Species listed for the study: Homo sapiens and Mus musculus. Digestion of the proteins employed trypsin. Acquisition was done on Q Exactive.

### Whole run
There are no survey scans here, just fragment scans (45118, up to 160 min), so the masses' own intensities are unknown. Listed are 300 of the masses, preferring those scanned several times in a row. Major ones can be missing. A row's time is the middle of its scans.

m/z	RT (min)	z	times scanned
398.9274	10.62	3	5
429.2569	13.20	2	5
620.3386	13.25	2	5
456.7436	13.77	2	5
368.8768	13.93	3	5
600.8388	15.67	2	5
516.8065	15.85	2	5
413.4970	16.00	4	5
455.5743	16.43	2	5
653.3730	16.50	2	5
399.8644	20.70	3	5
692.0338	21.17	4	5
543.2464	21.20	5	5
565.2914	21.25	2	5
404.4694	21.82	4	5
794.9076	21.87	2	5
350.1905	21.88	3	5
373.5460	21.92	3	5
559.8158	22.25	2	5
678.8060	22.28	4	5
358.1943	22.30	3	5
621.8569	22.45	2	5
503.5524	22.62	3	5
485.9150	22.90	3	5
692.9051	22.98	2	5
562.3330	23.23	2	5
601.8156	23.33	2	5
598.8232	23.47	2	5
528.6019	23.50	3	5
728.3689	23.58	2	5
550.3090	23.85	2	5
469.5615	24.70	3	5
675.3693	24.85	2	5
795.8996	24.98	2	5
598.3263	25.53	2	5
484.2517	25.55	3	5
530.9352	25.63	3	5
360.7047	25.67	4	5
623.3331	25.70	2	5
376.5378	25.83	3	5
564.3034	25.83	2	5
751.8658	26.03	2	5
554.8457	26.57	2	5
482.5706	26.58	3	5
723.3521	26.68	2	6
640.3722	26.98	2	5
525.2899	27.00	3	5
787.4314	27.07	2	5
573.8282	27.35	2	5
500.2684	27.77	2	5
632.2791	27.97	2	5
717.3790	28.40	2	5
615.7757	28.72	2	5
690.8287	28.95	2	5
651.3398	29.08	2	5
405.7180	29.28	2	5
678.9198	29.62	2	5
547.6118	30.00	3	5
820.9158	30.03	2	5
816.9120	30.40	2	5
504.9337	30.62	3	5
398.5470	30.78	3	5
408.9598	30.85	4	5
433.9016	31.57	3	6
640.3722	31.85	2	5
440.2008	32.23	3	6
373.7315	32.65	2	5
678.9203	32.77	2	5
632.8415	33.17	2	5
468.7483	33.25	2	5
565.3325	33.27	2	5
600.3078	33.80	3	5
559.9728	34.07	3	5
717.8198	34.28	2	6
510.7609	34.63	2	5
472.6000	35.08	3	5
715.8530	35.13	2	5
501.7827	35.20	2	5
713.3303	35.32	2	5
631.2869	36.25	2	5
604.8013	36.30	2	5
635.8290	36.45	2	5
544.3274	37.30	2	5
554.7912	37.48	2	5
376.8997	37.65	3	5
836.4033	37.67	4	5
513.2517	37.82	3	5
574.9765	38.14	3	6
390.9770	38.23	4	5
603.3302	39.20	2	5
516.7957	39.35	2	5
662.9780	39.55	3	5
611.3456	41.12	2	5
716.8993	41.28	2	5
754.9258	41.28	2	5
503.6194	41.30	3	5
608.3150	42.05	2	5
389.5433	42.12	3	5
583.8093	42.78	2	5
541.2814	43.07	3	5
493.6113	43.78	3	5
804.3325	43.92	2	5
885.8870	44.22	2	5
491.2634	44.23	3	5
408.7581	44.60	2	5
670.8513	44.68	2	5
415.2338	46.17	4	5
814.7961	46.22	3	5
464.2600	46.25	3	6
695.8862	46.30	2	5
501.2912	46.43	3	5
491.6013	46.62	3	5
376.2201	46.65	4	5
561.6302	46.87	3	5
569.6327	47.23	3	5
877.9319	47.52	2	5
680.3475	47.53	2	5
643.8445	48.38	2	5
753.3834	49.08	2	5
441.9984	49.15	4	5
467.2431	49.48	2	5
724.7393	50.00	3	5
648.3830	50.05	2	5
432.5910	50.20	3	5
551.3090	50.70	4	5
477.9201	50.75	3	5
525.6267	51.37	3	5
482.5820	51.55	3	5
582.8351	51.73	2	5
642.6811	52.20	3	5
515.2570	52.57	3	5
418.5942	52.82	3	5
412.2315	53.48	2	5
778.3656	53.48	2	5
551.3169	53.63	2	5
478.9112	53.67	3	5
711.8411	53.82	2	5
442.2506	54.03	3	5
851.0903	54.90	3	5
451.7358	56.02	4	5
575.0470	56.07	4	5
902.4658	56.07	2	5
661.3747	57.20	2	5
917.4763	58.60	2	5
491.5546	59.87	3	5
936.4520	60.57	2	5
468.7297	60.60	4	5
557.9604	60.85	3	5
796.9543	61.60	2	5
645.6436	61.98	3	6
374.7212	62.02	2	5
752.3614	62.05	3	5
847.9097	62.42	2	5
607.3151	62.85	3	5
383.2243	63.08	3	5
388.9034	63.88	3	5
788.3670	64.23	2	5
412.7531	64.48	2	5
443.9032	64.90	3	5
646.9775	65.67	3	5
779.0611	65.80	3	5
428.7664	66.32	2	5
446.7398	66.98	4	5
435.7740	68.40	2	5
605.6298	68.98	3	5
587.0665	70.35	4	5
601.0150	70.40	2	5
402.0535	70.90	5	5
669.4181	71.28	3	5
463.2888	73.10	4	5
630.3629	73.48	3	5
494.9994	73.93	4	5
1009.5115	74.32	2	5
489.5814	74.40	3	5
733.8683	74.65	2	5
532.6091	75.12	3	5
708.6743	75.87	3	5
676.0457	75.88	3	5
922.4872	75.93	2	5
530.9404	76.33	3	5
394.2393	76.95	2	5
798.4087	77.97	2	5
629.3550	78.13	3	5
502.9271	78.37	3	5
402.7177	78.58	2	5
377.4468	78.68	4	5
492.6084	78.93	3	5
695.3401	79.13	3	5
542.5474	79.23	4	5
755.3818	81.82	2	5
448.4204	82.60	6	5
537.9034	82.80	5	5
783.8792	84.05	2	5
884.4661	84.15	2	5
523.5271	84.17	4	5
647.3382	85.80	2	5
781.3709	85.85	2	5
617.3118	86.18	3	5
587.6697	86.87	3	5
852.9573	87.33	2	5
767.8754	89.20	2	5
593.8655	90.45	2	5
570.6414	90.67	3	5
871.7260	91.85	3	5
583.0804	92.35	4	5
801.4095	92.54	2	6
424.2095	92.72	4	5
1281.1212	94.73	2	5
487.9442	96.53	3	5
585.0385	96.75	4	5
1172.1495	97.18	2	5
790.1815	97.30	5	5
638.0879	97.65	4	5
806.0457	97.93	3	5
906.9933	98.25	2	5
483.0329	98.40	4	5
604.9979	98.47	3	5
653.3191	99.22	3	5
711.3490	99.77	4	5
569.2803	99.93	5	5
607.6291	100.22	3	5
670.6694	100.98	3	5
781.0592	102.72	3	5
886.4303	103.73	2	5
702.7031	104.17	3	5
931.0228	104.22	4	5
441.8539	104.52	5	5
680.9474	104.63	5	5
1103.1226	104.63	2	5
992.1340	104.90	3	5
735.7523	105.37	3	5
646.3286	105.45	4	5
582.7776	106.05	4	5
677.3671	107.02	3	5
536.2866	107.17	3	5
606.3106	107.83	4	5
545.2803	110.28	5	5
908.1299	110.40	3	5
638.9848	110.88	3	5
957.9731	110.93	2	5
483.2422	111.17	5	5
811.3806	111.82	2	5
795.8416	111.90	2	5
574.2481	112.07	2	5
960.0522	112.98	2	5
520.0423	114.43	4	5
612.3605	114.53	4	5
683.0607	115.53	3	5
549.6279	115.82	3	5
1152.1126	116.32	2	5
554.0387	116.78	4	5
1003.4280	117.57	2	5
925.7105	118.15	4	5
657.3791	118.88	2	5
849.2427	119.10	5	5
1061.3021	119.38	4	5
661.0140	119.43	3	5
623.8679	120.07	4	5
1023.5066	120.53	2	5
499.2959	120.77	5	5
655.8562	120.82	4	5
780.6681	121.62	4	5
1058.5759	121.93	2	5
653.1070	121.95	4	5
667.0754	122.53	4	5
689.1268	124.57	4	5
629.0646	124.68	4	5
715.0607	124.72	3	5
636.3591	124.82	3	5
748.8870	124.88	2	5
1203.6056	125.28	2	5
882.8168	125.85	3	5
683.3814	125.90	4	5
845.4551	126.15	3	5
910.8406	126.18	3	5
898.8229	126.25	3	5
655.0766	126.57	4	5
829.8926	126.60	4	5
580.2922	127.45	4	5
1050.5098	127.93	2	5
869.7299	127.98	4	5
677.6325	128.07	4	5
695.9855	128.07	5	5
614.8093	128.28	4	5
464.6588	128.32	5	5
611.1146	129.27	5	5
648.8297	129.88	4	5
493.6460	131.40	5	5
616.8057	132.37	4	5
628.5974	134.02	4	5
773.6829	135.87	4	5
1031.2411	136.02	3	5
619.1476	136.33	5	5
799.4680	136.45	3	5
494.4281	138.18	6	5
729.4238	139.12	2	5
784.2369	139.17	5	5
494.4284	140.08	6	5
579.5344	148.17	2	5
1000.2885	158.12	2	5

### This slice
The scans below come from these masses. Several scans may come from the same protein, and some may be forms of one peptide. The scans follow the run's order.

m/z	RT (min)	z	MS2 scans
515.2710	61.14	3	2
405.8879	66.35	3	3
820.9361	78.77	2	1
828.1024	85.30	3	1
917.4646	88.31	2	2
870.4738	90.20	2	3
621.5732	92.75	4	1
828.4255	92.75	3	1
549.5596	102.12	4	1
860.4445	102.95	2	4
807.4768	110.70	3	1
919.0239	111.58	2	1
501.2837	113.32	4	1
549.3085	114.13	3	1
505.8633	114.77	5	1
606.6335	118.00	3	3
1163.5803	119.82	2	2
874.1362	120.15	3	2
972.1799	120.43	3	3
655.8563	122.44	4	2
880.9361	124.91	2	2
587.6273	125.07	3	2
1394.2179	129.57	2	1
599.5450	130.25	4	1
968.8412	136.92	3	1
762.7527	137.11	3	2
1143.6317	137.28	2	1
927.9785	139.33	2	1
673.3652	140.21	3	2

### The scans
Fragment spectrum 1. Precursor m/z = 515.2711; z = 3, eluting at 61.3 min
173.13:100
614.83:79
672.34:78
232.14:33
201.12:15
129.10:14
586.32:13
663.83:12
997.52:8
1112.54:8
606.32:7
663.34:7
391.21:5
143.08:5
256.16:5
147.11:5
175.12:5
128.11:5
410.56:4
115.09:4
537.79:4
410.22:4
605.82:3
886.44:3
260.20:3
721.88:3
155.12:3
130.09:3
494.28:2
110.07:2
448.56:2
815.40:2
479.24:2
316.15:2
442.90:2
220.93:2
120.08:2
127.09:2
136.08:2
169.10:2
Proposed sequence: TVDGPSGKLWRDGR, probability 0.99
Assigned peaks: 175.12: y1; 232.14: y2; 494.28: y8++; 537.79: y9++; 586.32: y10++; 614.83: y11++; 410.22: y11+++; 672.34: y12++; 448.56: y12+++; 721.88: y13++; 201.12: b2; 316.15: b3; 605.82: y11-H2O++; 606.32: y11-NH3++; 663.34: y12-H2O++; 663.83: y12-NH3++; 173.13: a2; 410.56: y11+++ M+1

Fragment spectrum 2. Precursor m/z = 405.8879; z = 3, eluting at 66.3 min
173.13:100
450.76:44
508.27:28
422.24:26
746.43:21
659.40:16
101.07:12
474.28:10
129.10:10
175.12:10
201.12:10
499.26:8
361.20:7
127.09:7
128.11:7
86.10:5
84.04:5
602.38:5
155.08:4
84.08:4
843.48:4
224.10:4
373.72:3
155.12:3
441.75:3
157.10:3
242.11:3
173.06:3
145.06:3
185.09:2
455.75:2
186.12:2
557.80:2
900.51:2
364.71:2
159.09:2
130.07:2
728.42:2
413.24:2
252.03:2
Against scan 1, this peptide measures about 328.15 Da lighter. The peaks in common include scan 1's b2 and y1. Shifted by that mass, divided by the ion's charge: that scan's y9++ to 373.72 (y6++ here), y10++ to 422.24 (y7++ here), y11++ to 450.76 (y8++ here), y12++ to 508.27 (y9++ here), y13++ to 557.80 (y10++ here).
Proposed sequence: TVDGPSGKLWR, probability 0.99
Assigned peaks: 175.12: y1; 361.20: y2; 474.28: y3; 602.38: y4; 659.40: y5; 746.43: y6; 373.72: y6++; 843.48: y7; 422.24: y7++; 900.51: y8; 450.76: y8++; 508.27: y9++; 557.80: y10++; 201.12: b2; 728.42: y6-H2O; 364.71: y6-H2O++; 413.24: y7-H2O++; 441.75: y8-H2O++; 499.26: y9-H2O++; 173.13: a2; 127.09: internal GP-CO; 145.06: internal SG; 155.08: internal GP; 157.10: internal PS-CO; 173.06: internal DG; 185.09: internal PS; 186.12: internal GK; 224.10: internal GPS-H2O; 242.11: internal GPS; 84.08: imm K-NH3; 86.10: imm L/I; 159.09: imm W

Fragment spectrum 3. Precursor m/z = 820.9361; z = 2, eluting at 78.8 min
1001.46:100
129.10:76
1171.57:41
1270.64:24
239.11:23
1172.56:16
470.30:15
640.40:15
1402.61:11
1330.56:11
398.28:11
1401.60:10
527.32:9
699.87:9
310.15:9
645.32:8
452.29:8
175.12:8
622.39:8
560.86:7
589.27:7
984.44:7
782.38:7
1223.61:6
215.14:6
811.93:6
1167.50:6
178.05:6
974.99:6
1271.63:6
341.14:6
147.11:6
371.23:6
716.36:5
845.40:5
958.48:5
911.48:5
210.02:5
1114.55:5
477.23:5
Proposed sequence: ELKVGIPVTDENGNR, probability 0.99
Assigned peaks: 175.12: y1; 589.27: y5; 1001.46: y9; 1114.55: y10; 1171.57: y11; 1270.64: y12; 699.87: y13++; 371.23: b3; 470.30: b4; 527.32: b5; 640.40: b6; 984.44: y9-NH3; 452.29: b4-H2O; 622.39: b6-H2O; 215.14: a2; 811.93: precursor-H2O++; 398.28: internal LKVG
Probably mixed in: KSEHLSVRPQTALEENETQKEVPQDQHLEAPADQSK, charge 5, m/z 820.21; its peaks: 147.11: y1; 477.23: y4; 645.32: y6; 845.40: y8; 958.48: y9

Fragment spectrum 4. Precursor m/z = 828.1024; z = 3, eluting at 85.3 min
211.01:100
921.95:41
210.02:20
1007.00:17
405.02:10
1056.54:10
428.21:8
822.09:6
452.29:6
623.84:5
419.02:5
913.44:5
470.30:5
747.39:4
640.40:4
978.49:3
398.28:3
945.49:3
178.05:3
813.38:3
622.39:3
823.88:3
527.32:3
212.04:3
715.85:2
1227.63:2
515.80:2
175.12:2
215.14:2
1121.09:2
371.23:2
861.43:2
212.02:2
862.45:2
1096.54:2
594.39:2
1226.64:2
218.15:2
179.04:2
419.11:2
Compared with scan 3, this peptide measures about 841.43 Da heavier. Recurring here: that scan's b3, b4, b5 and b6.
Proposed sequence: ELKVGIPVTDENGNRLGESANAAK, probability 0.90
Assigned peaks: 218.15: y2; 715.85: y14++; 823.88: y16++; 921.95: y18++; 978.49: y19++; 1007.00: y20++; 1056.54: y21++; 747.39: y22+++; 371.23: b3; 470.30: b4; 527.32: b5; 640.40: b6; 913.44: y18-NH3++; 452.29: b4-H2O; 622.39: b6-H2O; 215.14: a2; 822.09: precursor-H2O+++; 398.28: internal LKVG

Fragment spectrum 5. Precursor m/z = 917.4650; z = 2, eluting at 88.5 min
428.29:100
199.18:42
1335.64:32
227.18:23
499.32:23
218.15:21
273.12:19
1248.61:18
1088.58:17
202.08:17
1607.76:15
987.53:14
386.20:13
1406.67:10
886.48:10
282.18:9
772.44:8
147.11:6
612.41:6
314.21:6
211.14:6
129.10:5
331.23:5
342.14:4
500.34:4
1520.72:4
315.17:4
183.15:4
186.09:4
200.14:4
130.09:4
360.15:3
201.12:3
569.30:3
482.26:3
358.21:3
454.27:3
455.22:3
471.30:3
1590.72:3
Proposed sequence: IISNASC(+57.02)TTNC(+57.02)LAPLAK, probability 0.99
Assigned peaks: 147.11: y1; 218.15: y2; 331.23: y3; 428.29: y4; 499.32: y5; 612.41: y6; 772.44: y7; 886.48: y8; 987.53: y9; 1088.58: y10; 1248.61: y11; 1335.64: y12; 1406.67: y13; 1520.72: y14; 1607.76: y15; 227.18: b2; 314.21: b3; 129.10: y1-H2O; 130.09: y1-NH3; 200.14: y2-H2O; 201.12: y2-NH3; 1590.72: y15-NH3; 482.26: b5-NH3; 199.18: a2; 183.15: internal PL-CO; 186.09: internal NA; 202.08: internal SN; 211.14: internal PL; 273.12: internal SNA; 282.18: internal LAP; 315.17: internal ISN; 360.15: internal SNAS; 386.20: internal ISNA

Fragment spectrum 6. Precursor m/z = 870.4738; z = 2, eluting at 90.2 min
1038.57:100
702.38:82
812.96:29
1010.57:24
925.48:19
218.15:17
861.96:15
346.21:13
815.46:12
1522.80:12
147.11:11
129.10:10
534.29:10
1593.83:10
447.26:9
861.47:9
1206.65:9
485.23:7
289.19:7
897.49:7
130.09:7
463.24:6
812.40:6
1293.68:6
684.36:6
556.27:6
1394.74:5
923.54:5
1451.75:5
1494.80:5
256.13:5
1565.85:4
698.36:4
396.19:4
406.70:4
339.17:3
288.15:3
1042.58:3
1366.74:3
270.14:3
Proposed sequence: DGRGALQNIIPASTGAAK, probability 0.99
Assigned peaks: 147.11: y1; 218.15: y2; 289.19: y3; 346.21: y4; 447.26: y5; 534.29: y6; 702.38: y8; 815.46: y9; 1042.58: y11; 812.96: y17++; 698.36: b7; 812.40: b8; 925.48: b9; 463.24: b9++; 1038.57: b10; 1206.65: b12; 1293.68: b13; 1394.74: b14; 1451.75: b15; 1522.80: b16; 1593.83: b17; 129.10: y1-H2O; 130.09: y1-NH3; 684.36: y8-H2O; 897.49: a9; 1010.57: a10; 1366.74: a14; 1494.80: a16; 861.47: precursor-H2O++; 861.96: precursor-NH3++; 256.13: internal PAS; 485.23: internal PASTGA

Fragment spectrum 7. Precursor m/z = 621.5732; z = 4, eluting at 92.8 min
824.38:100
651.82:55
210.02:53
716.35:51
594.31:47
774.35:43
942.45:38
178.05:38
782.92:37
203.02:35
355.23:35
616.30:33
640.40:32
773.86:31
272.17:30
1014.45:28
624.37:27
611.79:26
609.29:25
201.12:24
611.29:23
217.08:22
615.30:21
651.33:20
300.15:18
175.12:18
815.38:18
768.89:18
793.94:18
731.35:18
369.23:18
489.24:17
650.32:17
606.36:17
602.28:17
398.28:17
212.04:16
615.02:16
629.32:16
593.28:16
Compared with scan 4, the neutral mass is about 0.98 Da heavier. Shared peaks include that scan's b6. Moved by the same mass, divided by the ion's charge: that scan's y14++ to 716.35, y16++ to 824.38.
Proposed sequence: ELKVGIPVTDEN(+0.98)GNRLGESANAAK, probability 0.85
Assigned peaks: 594.31: y12++; 651.82: y13++; 716.35: y14++; 773.86: y15++; 824.38: y16++; 615.30: y18+++; 640.40: b6; 369.23: b7++; 201.12: y2-NH3; 815.38: y16-H2O++; 300.15: internal LGE; 398.28: internal LKVG

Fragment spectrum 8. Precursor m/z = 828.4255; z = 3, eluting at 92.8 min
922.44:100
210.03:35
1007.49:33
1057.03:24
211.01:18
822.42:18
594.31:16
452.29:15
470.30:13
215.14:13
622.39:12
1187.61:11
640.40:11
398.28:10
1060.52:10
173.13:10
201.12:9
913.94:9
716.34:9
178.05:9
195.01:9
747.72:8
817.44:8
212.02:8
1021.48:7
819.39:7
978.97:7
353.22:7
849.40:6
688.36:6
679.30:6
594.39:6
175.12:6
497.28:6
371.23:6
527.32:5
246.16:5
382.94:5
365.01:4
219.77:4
The same neutral mass as scan 7, in a different charge state and at about the same time. Shared peaks include that scan's b6, y12++ and y14++.
Proposed sequence: ELKVGIPVTDEN(+0.98)GNRLGESANAAK, probability 0.90
Assigned peaks: 1187.61: y12; 594.31: y12++; 716.34: y14++; 922.44: y18++; 978.97: y19++; 1007.49: y20++; 1057.03: y21++; 747.72: y22+++; 371.23: b3; 470.30: b4; 527.32: b5; 640.40: b6; 201.12: y2-NH3; 353.22: b3-H2O; 452.29: b4-H2O; 622.39: b6-H2O; 215.14: a2; 822.42: precursor-H2O+++; 398.28: internal LKVG

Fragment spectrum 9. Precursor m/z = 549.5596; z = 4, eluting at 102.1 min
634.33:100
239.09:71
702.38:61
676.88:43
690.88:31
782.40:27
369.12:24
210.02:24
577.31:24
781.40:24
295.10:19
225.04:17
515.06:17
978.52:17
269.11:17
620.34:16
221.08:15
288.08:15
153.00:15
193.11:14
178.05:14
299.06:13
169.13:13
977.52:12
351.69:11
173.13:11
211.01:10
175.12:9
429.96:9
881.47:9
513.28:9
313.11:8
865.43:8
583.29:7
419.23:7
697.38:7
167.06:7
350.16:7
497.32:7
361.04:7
Proposed sequence: LWRDGRGALQNIIPASTGAAK, probability 0.90
Assigned peaks: 702.38: y8; 351.69: y8++; 513.28: b9++; 577.31: b10++; 634.33: b11++; 690.88: b12++

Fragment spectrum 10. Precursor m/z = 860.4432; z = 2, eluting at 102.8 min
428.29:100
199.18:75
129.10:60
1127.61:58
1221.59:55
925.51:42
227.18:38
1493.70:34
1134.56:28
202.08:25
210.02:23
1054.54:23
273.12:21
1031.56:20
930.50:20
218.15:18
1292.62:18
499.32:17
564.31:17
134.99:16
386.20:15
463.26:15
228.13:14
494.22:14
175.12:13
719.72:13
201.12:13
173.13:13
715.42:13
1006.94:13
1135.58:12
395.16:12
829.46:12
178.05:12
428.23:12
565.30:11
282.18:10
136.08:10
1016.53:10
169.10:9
Relative to scan 5, this peptide measures about 114.04 Da lighter. Recurring here: that scan's b2, y2, y4 and y5. Shifted by that mass: that scan's y11 to 1134.56, y12 to 1221.59, y15 to 1493.70.
Proposed sequence: IISNASCTTNCLAPLAK, probability 0.99
Assigned peaks: 218.15: y2; 428.29: y4; 499.32: y5; 715.42: y7; 829.46: y8; 930.50: y9; 1031.56: y10; 1134.56: y11; 1221.59: y12; 1493.70: y15; 227.18: b2; 129.10: y1-H2O; 201.12: y2-NH3; 199.18: a2; 169.10: internal AP; 202.08: internal SN; 273.12: internal SNA; 282.18: internal LAP; 386.20: internal ISNA

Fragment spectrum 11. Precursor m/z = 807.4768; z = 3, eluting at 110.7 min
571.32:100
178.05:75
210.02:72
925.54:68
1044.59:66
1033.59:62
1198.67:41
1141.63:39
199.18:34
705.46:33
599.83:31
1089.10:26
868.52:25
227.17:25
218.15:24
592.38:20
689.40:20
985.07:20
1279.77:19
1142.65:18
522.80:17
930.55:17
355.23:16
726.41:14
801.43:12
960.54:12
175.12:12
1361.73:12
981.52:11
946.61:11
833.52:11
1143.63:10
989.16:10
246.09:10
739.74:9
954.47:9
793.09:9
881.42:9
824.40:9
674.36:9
Proposed sequence: LLQPPKGVLLYGPPGC(+57.02)GKTLIAK, probability 0.90
Assigned peaks: 218.15: y2; 1044.59: y10; 522.80: y10++; 1141.63: y11; 571.32: y11++; 1198.67: y12; 599.83: y12++; 1361.73: y13; 985.07: y19++; 1033.59: y20++; 689.40: y20+++; 227.17: b2; 355.23: b3; 833.52: b8; 946.61: b9; 1279.77: b12; 1089.10: y21-NH3++; 199.18: a2; 592.38: internal PPKGVL

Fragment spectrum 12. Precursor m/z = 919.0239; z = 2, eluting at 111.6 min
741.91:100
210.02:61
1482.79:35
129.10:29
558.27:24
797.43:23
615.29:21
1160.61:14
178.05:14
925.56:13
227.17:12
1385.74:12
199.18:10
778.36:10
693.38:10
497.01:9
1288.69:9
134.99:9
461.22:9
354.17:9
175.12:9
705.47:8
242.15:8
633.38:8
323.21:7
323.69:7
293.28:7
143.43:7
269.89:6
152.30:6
Compared with scan 11, this peptide measures about 583.38 Da lighter. The peaks in common include scan 11's b2. Shifted by that mass, divided by the ion's charge: that scan's y10 to 461.22 (y5 here), y12 to 615.29 (y7 here), y13 to 778.36 (y8 here), y19++ to 693.38 (y14++ here), y20++ to 741.91 (y15++ here).
Proposed sequence: LLQPPKGVLLYGPPGCGK, probability 0.99
Assigned peaks: 461.22: y5; 558.27: y6; 615.29: y7; 778.36: y8; 1160.61: y12; 1288.69: y13; 1385.74: y14; 693.38: y14++; 1482.79: y15; 741.91: y15++; 227.17: b2; 129.10: y1-H2O; 797.43: y16-NH3++; 199.18: a2; 242.15: internal LQ; 323.21: internal PPK

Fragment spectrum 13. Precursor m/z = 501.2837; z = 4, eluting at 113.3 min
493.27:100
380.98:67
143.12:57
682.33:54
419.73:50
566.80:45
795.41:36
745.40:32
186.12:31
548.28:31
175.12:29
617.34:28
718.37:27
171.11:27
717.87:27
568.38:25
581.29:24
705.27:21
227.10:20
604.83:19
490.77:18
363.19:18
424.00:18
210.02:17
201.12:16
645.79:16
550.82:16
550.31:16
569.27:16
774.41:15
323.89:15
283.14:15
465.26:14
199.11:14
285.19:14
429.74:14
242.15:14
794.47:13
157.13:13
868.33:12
Proposed sequence: AVGKVIPELN(+0.98)GKLTGMAFR, probability 0.98
Assigned peaks: 175.12: y1; 581.29: y5; 682.33: y6; 795.41: y7; 490.77: y9++; 548.28: y10++; 604.83: y11++; 717.87: y13++; 774.41: y14++; 171.11: b2; 568.38: b6; 794.47: b8; 143.12: a2; 285.19: internal VGK; 718.37: y13++ M+1

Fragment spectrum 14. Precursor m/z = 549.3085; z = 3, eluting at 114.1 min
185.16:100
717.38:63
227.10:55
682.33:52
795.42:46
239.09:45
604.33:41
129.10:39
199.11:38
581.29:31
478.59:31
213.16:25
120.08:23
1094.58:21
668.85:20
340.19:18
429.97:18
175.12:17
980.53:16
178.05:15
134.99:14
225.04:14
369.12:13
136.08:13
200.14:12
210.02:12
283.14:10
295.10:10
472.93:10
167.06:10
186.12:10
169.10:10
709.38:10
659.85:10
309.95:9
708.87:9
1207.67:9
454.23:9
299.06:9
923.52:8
Compared with scan 13, this peptide measures about 356.20 Da lighter. Shared peaks include that scan's y1, y5, y6 and y7.
Proposed sequence: VIPELNGKLTGMAFR, probability 0.99
Assigned peaks: 175.12: y1; 581.29: y5; 682.33: y6; 795.42: y7; 923.52: y8; 980.53: y9; 1094.58: y10; 1207.67: y11; 604.33: y11++; 668.85: y12++; 717.38: y13++; 478.59: y13+++; 213.16: b2; 659.85: y12-H2O++; 708.87: y13-NH3++; 185.16: a2; 186.12: internal GK; 199.11: internal PE-CO; 227.10: internal PE; 340.19: internal IPE; 454.23: internal PELN; 120.08: imm F; 709.38: y13-NH3++ M+1

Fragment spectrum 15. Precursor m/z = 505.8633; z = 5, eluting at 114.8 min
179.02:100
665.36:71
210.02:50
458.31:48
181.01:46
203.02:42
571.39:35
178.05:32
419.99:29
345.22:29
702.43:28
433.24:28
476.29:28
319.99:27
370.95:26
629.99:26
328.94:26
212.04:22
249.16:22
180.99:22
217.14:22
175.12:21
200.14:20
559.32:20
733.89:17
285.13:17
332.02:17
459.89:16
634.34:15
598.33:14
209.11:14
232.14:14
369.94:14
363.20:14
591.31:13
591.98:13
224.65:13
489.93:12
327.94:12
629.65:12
Proposed sequence: AKYIYDSAFHPDTGEKMILIGR, probability 0.99
Assigned peaks: 175.12: y1; 232.14: y2; 345.22: y3; 458.31: y4; 571.39: y5; 702.43: y6; 559.32: y10++; 665.36: y12++; 733.89: y13++; 591.31: y16+++; 629.65: y17+++; 200.14: b2; 363.20: b3; 476.29: b4; 629.99: y17+++ M+1

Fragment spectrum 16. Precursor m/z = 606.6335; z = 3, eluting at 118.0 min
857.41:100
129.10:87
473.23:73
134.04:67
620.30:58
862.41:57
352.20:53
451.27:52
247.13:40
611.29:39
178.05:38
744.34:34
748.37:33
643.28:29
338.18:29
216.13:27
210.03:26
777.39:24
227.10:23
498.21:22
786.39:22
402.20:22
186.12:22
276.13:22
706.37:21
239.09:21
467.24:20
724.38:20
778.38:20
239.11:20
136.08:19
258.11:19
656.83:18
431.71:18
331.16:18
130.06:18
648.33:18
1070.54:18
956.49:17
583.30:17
Proposed sequence: SKDAAFQNVLTHVC(+57.02)LD, probability 0.99
Assigned peaks: 134.04: y1; 247.13: y2; 643.28: y5; 744.34: y6; 857.41: y7; 956.49: y8; 1070.54: y9; 216.13: b2; 331.16: b3; 402.20: b4; 473.23: b5; 620.30: b6; 748.37: b7; 862.41: b8; 431.71: b8++; 656.83: b12++; 706.37: b13++; 786.39: b14++; 648.33: b12-NH3++; 777.39: b14-H2O++; 239.11: internal TH; 258.11: internal DAA; 276.13: internal FQ; 338.18: internal THV; 352.20: internal LTH; 451.27: internal VLTH; 498.21: internal THVC(+57.02)

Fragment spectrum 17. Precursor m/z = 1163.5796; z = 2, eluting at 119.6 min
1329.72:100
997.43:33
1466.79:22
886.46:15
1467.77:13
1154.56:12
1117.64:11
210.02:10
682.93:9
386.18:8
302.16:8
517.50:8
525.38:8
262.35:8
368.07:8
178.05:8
Proposed sequence: YIYDSAFHPDTGEKMILIGR, probability 0.60
Assigned peaks: 1117.64: y10; 1329.72: y12; 1466.79: y13; 886.46: y16++; 997.43: b8

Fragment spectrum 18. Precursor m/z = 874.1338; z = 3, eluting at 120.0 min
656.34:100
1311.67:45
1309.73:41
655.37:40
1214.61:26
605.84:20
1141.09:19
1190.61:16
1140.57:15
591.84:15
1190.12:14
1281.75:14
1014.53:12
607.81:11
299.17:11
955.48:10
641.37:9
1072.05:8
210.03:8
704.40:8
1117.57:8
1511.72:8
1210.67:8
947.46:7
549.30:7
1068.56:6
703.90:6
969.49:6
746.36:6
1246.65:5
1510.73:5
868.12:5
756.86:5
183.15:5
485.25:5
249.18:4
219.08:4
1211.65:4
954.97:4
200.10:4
Proposed sequence: KIVHDYRQGIVPPGLTENELWR, probability 0.90
Assigned peaks: 947.46: y7; 1117.57: y9; 1214.61: y10; 607.81: y10++; 1311.67: y11; 656.34: y11++; 1014.53: y17++; 1072.05: y18++; 1140.57: y19++; 1190.12: y20++; 1246.65: y21++; 549.30: b9++; 1210.67: b10; 605.84: b10++; 1309.73: b11; 655.37: b11++; 703.90: b12++; 868.12: precursor-H2O+++; 299.17: internal QGI; 704.40: b12++ M+1

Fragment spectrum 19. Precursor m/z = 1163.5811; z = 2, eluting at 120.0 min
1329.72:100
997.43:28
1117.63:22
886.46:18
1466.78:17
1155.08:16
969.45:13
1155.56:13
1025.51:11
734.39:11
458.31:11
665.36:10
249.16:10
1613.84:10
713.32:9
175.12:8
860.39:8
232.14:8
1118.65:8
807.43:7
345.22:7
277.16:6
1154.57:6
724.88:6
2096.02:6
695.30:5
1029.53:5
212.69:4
Compared with scan 15, the neutral mass is about 199.13 Da lighter. Recurring here: scan 15's y1, y2, y3, y4 and y12++. Shifted by that mass: scan 15's b4 to 277.16 (b2 here).
Proposed sequence: YIYDSAFHPDTGEKMILIGR, probability 0.99
Assigned peaks: 175.12: y1; 232.14: y2; 345.22: y3; 458.31: y4; 1117.63: y10; 1329.72: y12; 665.36: y12++; 1466.78: y13; 1613.84: y14; 807.43: y14++; 886.46: y16++; 1025.51: y18++; 277.16: b2; 713.32: b6; 860.39: b7; 997.43: b8; 724.88: y13-H2O++; 695.30: b6-H2O; 249.16: a2; 969.45: a8; 1154.57: precursor-H2O++; 1155.08: precursor-NH3++

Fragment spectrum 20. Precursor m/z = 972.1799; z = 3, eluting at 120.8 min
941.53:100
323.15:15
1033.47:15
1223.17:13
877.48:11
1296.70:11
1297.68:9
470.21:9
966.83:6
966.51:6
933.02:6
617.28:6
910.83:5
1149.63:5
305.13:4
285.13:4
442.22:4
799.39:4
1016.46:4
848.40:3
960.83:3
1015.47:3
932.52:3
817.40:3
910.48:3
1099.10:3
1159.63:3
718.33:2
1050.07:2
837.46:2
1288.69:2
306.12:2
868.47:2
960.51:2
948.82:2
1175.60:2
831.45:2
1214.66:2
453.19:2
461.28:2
Proposed sequence: ANHFFTVTDPRNILLTNEQLESARK, probability 0.90
Assigned peaks: 461.28: y4; 960.51: y8; 1175.60: y10; 1288.69: y11; 941.53: y16++; 1099.10: y19++; 1149.63: y20++; 1223.17: y21++; 1296.70: y22++; 910.48: y23+++; 323.15: b3; 470.21: b4; 617.28: b5; 718.33: b6; 817.40: b7; 1033.47: b9; 932.52: y16-H2O++; 933.02: y16-NH3++; 305.13: b3-H2O; 306.12: b3-NH3; 453.19: b4-NH3; 799.39: b7-H2O; 1015.47: b9-H2O; 1016.46: b9-NH3; 442.22: a4; 966.51: precursor-NH3+++; 285.13: internal HF

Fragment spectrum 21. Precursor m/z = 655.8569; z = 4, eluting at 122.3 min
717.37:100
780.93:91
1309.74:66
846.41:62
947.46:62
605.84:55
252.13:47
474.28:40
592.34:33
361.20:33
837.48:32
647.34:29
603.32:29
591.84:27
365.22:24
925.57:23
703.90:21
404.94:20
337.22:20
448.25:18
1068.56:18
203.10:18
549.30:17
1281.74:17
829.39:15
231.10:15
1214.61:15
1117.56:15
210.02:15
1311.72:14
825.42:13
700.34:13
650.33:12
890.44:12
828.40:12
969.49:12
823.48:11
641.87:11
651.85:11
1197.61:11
The same neutral mass as scan 18, in a different charge state, but 2 min later. Recurring here: scan 18's b9++, b10++, b11, b12++, y7, y9 and y10.
Proposed sequence: KIVHDYRQGIVPPGLTENELWR, probability 0.99
Assigned peaks: 361.20: y2; 474.28: y3; 603.32: y4; 717.37: y5; 846.41: y6; 947.46: y7; 1117.56: y9; 1214.61: y10; 549.30: b9++; 605.84: b10++; 1309.74: b11; 703.90: b12++; 780.93: b14++; 837.48: b15++; 592.34: b16+++; 700.34: y5-NH3; 828.40: y6-H2O; 829.39: y6-NH3; 647.34: y11-H2O++; 1281.74: a11; 203.10: internal TE-CO; 231.10: internal TE; 252.13: internal PPG; 365.22: internal PPGL

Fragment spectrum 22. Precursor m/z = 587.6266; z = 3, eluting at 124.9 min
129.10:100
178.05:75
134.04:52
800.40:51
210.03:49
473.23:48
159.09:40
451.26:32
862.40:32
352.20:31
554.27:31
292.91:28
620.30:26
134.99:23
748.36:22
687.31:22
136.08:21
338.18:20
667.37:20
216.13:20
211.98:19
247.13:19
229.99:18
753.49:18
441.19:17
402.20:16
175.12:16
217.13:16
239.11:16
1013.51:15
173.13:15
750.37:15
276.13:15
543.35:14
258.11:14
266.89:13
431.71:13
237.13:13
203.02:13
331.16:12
Compared with scan 16, the neutral mass is about 57.02 Da lighter. The peaks in common include scan 16's b4, b5, b6, b7, b8, b8++, y1 and y2. Shifted by that mass: scan 16's y6 to 687.31, y7 to 800.40, y9 to 1013.51.
Proposed sequence: SKDAAFQNVLTHVCLD, probability 0.99
Assigned peaks: 134.04: y1; 247.13: y2; 687.31: y6; 800.40: y7; 1013.51: y9; 216.13: b2; 331.16: b3; 402.20: b4; 473.23: b5; 620.30: b6; 748.36: b7; 862.40: b8; 431.71: b8++; 258.11: internal DAA; 338.18: internal THV; 352.20: internal LTH; 441.19: internal THVC; 451.26: internal VLTH

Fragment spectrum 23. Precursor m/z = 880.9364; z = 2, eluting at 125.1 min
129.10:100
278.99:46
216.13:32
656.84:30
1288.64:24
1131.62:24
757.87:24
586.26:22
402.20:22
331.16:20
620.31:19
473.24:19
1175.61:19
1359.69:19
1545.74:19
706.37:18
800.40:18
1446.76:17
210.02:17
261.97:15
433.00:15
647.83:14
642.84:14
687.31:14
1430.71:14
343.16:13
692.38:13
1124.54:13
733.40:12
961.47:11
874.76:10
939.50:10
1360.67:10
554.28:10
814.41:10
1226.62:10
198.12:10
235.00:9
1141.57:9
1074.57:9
Same neutral mass as scan 22, at another charge and at about the same time. Recurring here: scan 22's b2, b3, b4, b5, b6, y6 and y7.
Proposed sequence: SKDAAFQNVLTHVCLD, probability 0.99
Assigned peaks: 586.26: y5; 687.31: y6; 800.40: y7; 1141.57: y10; 1288.64: y11; 1359.69: y12; 1430.71: y13; 1545.74: y14; 216.13: b2; 331.16: b3; 402.20: b4; 473.24: b5; 620.31: b6; 961.47: b9; 1074.57: b10; 1175.61: b11; 656.84: b12++; 706.37: b13++; 757.87: b14++; 814.41: b15++; 1124.54: y10-NH3; 198.12: b2-H2O; 647.83: b12-H2O++

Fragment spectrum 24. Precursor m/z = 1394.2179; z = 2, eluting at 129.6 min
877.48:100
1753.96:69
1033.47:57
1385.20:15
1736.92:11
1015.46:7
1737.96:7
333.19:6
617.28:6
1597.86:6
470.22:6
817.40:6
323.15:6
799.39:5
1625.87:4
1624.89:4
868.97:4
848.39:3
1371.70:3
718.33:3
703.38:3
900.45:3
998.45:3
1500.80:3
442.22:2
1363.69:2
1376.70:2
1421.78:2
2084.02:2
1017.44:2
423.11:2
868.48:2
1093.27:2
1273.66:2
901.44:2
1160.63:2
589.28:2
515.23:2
Proposed sequence: ANHFFTVTDPRNILLTNEQLESAR isolated at M+1, probability 0.90
Assigned peaks: 333.19: y3; 703.38: y6; 1273.66: y11; 1500.80: y13; 1753.96: y15; 877.48: y15++; 323.15: b3; 470.22: b4; 617.28: b5; 718.33: b6; 817.40: b7; 1033.47: b9; 1736.92: y15-NH3; 868.48: y15-H2O++; 868.97: y15-NH3++; 799.39: b7-H2O; 900.45: b8-H2O; 1015.46: b9-H2O; 442.22: a4; 589.28: a5; 1385.20: precursor-NH3++

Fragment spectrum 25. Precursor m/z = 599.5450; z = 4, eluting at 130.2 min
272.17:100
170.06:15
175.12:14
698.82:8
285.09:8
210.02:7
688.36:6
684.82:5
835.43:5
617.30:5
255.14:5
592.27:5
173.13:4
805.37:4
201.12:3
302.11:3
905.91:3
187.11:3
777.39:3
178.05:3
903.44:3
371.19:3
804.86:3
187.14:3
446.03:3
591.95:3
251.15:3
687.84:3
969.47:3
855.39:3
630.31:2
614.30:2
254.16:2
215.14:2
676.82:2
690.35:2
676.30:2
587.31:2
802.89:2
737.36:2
Proposed sequence: WDQSTFIGRANHFFTVTDPR, probability 0.90
Assigned peaks: 175.12: y1; 272.17: y2; 587.31: y5; 688.36: y6; 835.43: y7; 617.30: y10++; 302.11: b2; 254.16: y2-H2O; 255.14: y2-NH3; 698.82: b12-NH3++; 173.13: internal TV-CO; 201.12: internal TV

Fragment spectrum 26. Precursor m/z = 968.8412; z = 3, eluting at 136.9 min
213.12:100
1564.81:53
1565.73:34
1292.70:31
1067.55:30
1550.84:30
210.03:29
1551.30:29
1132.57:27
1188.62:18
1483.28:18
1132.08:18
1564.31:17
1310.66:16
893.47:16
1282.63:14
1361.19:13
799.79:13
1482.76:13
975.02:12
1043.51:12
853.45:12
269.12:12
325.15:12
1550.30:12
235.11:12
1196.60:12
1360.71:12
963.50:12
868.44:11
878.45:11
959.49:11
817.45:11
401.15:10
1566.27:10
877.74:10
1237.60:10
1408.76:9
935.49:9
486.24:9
Proposed sequence: ALVDELEWEIAQVDPKKTIQMGSFR isolated at M+1, probability 0.90
Assigned peaks: 1067.55: y9; 1292.70: y11; 853.45: y15++; 1132.08: y19++; 1188.62: y20++; 1310.66: y22++; 1132.57: y19++ M+1

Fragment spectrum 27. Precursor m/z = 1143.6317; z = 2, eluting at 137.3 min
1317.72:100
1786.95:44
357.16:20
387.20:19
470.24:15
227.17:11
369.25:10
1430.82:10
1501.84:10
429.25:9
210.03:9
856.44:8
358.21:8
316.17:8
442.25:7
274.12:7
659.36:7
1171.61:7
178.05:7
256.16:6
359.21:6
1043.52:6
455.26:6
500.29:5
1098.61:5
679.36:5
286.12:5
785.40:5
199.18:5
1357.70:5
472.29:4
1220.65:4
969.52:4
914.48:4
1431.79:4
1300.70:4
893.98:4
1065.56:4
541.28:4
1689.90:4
Proposed sequence: ILMAAPGMAIPPFIMNTLEKK, probability 0.90
Assigned peaks: 1220.65: y10; 1317.72: y11; 659.36: y11++; 1430.82: y12; 1501.84: y13; 1689.90: y15; 1786.95: y16; 893.98: y16++; 227.17: b2; 358.21: b3; 429.25: b4; 500.29: b5; 785.40: b8; 856.44: b9; 969.52: b10; 1300.70: y11-NH3; 199.18: a2; 472.29: a5; 274.12: internal MAA; 286.12: internal PGM; 316.17: internal LMA; 357.16: internal APGM; 387.20: internal LMAA; 455.26: internal IPPF; 470.24: internal PGMAI

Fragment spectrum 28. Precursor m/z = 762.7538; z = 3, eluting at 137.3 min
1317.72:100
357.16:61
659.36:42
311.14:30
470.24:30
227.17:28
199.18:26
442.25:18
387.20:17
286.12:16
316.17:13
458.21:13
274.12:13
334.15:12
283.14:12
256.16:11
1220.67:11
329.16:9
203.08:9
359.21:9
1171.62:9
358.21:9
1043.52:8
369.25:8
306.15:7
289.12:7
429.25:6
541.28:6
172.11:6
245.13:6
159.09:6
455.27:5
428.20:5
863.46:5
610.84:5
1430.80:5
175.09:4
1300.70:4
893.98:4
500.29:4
The same neutral mass as scan 27, at another charge and at about the same time. Shared peaks include scan 27's b3, b4, b5, y10, y11, y11++, y12 and y16++.
Proposed sequence: ILMAAPGMAIPPFIMNTLEKK, probability 0.90
Assigned peaks: 863.46: y7; 1220.67: y10; 610.84: y10++; 1317.72: y11; 659.36: y11++; 1430.80: y12; 893.98: y16++; 227.17: b2; 358.21: b3; 429.25: b4; 500.29: b5; 1300.70: y11-NH3; 199.18: a2; 175.09: internal MA-CO; 203.08: internal MA; 245.13: internal LM; 274.12: internal MAA; 286.12: internal PGM; 316.17: internal LMA; 357.16: internal APGM; 387.20: internal LMAA; 455.27: internal IPPF; 470.24: internal PGMAI

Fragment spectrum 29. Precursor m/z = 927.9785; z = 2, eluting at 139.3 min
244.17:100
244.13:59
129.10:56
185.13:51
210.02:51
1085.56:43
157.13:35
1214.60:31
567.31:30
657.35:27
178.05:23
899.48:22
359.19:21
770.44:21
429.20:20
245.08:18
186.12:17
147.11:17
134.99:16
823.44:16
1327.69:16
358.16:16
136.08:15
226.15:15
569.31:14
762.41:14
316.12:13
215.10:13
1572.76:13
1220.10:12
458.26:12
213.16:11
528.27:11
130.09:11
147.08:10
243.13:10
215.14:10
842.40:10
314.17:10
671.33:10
Proposed sequence: ALVDELEWEIAQVDPK, probability 0.99
Assigned peaks: 147.11: y1; 244.17: y2; 359.19: y3; 458.26: y4; 657.35: y6; 770.44: y7; 899.48: y8; 1085.56: y9; 1214.60: y10; 1327.69: y11; 185.13: b2; 528.27: b5; 129.10: y1-H2O; 130.09: y1-NH3; 226.15: y2-H2O; 157.13: a2; 213.16: internal LV; 215.10: internal VD; 215.14: internal EL-CO; 243.13: internal EL; 245.08: internal DE; 314.17: internal EIA; 358.16: internal DEL

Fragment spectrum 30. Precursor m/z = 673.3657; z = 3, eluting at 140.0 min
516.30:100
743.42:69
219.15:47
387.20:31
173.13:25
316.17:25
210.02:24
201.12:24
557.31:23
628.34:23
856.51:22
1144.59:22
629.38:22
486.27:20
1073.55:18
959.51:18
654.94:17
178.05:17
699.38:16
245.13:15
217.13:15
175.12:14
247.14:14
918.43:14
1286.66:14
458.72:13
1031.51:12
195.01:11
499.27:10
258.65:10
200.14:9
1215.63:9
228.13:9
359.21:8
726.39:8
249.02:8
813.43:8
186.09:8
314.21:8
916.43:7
Proposed sequence: FVPFAAVAAANCINIPLMR, probability 0.99
Assigned peaks: 175.12: y1; 516.30: y4; 258.65: y4++; 629.38: y5; 743.42: y6; 856.51: y7; 959.51: y8; 1073.55: y9; 1144.59: y10; 1215.63: y11; 1286.66: y12; 247.14: b2; 499.27: y4-NH3; 726.39: y6-NH3; 219.15: a2; 186.09: internal AN; 200.14: internal IN-CO; 217.13: internal PF-CO; 228.13: internal IN; 245.13: internal PF; 316.17: internal PFA; 387.20: internal PFAA; 486.27: internal PFAAV; 557.31: internal PFAAVA

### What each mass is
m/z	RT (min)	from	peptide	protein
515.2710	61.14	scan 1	TVDGPSGKLWRDGR	GAPDH
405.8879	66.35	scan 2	TVDGPSGKLWR	GAPDH
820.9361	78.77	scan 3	ELKVGIPVTDENGNR	SFXN1
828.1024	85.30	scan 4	ELKVGIPVTDENGNRLGESANAAK	SFXN1
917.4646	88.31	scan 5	IISNASC(+57.02)TTNC(+57.02)LAPLAK	GAPDH
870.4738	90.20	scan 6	DGRGALQNIIPASTGAAK	GAPDH
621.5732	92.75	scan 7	ELKVGIPVTDEN(+0.98)GNRLGESANAAK	SFXN1
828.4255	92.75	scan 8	ELKVGIPVTDEN(+0.98)GNRLGESANAAK	SFXN1
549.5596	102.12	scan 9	LWRDGRGALQNIIPASTGAAK	GAPDH
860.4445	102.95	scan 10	IISNASCTTNCLAPLAK	GAPDH
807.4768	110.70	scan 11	LLQPPKGVLLYGPPGC(+57.02)GKTLIAK	ATAD1
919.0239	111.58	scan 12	LLQPPKGVLLYGPPGCGK	ATAD1
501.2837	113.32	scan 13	AVGKVIPELN(+0.98)GKLTGMAFR	GAPDH
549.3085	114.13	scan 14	VIPELNGKLTGMAFR	GAPDH
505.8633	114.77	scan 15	AKYIYDSAFHPDTGEKMILIGR	SFXN1
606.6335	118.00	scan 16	SKDAAFQNVLTHVC(+57.02)LD	ATAD1
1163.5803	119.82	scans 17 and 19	YIYDSAFHPDTGEKMILIGR	SFXN1
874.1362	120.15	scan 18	KIVHDYRQGIVPPGLTENELWR	SFXN1
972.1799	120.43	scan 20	ANHFFTVTDPRNILLTNEQLESARK	SFXN1
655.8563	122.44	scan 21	KIVHDYRQGIVPPGLTENELWR	SFXN1
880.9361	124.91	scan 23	SKDAAFQNVLTHVCLD	ATAD1
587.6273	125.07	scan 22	SKDAAFQNVLTHVCLD	ATAD1
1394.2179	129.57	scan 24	ANHFFTVTDPRNILLTNEQLESAR isolated at M+1	SFXN1
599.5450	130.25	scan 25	WDQSTFIGRANHFFTVTDPR	SFXN1
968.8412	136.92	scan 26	ALVDELEWEIAQVDPKKTIQMGSFR isolated at M+1	CNPY2
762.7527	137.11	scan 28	ILMAAPGMAIPPFIMNTLEKK	SFXN1
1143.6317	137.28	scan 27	ILMAAPGMAIPPFIMNTLEKK	SFXN1
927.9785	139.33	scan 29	ALVDELEWEIAQVDPK	CNPY2
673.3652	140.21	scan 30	FVPFAAVAAANCINIPLMR	SFXN1 (or a close relative)

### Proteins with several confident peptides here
- Scans 1, 2, 5, 6, 9, 10, 13 and 14: 7 peptides of Glyceraldehyde-3-phosphate dehydrogenase (GAPDH, P04406). These scans cover residues 146-162 and 187-234 of its 335 residues.
- Scans 3, 4, 7, 8, 15, 18, 19, 20, 21, 24, 25, 27, 28 and 30: 10 peptides of Sideroflexin-1 (SFXN1, Q9H9B4). These scans cover residues 16-92, 179-197, 200-223 and 234-254 of its 322 residues. 1 of the peptides could also come from a close relative. Scan 17 may belong here too.
- Scans 11, 12, 16, 22 and 23: 3 peptides of Outer mitochondrial transmembrane helix translocase (ATAD1, Q8NBU5). These scans cover residues 122-144 and 346-361 of its 361 residues.
- Scans 26 and 29: 2 peptides of Protein canopy homolog 2 (CNPY2, Q9Y2B0). These scans cover residues 33-57 of its 182 residues.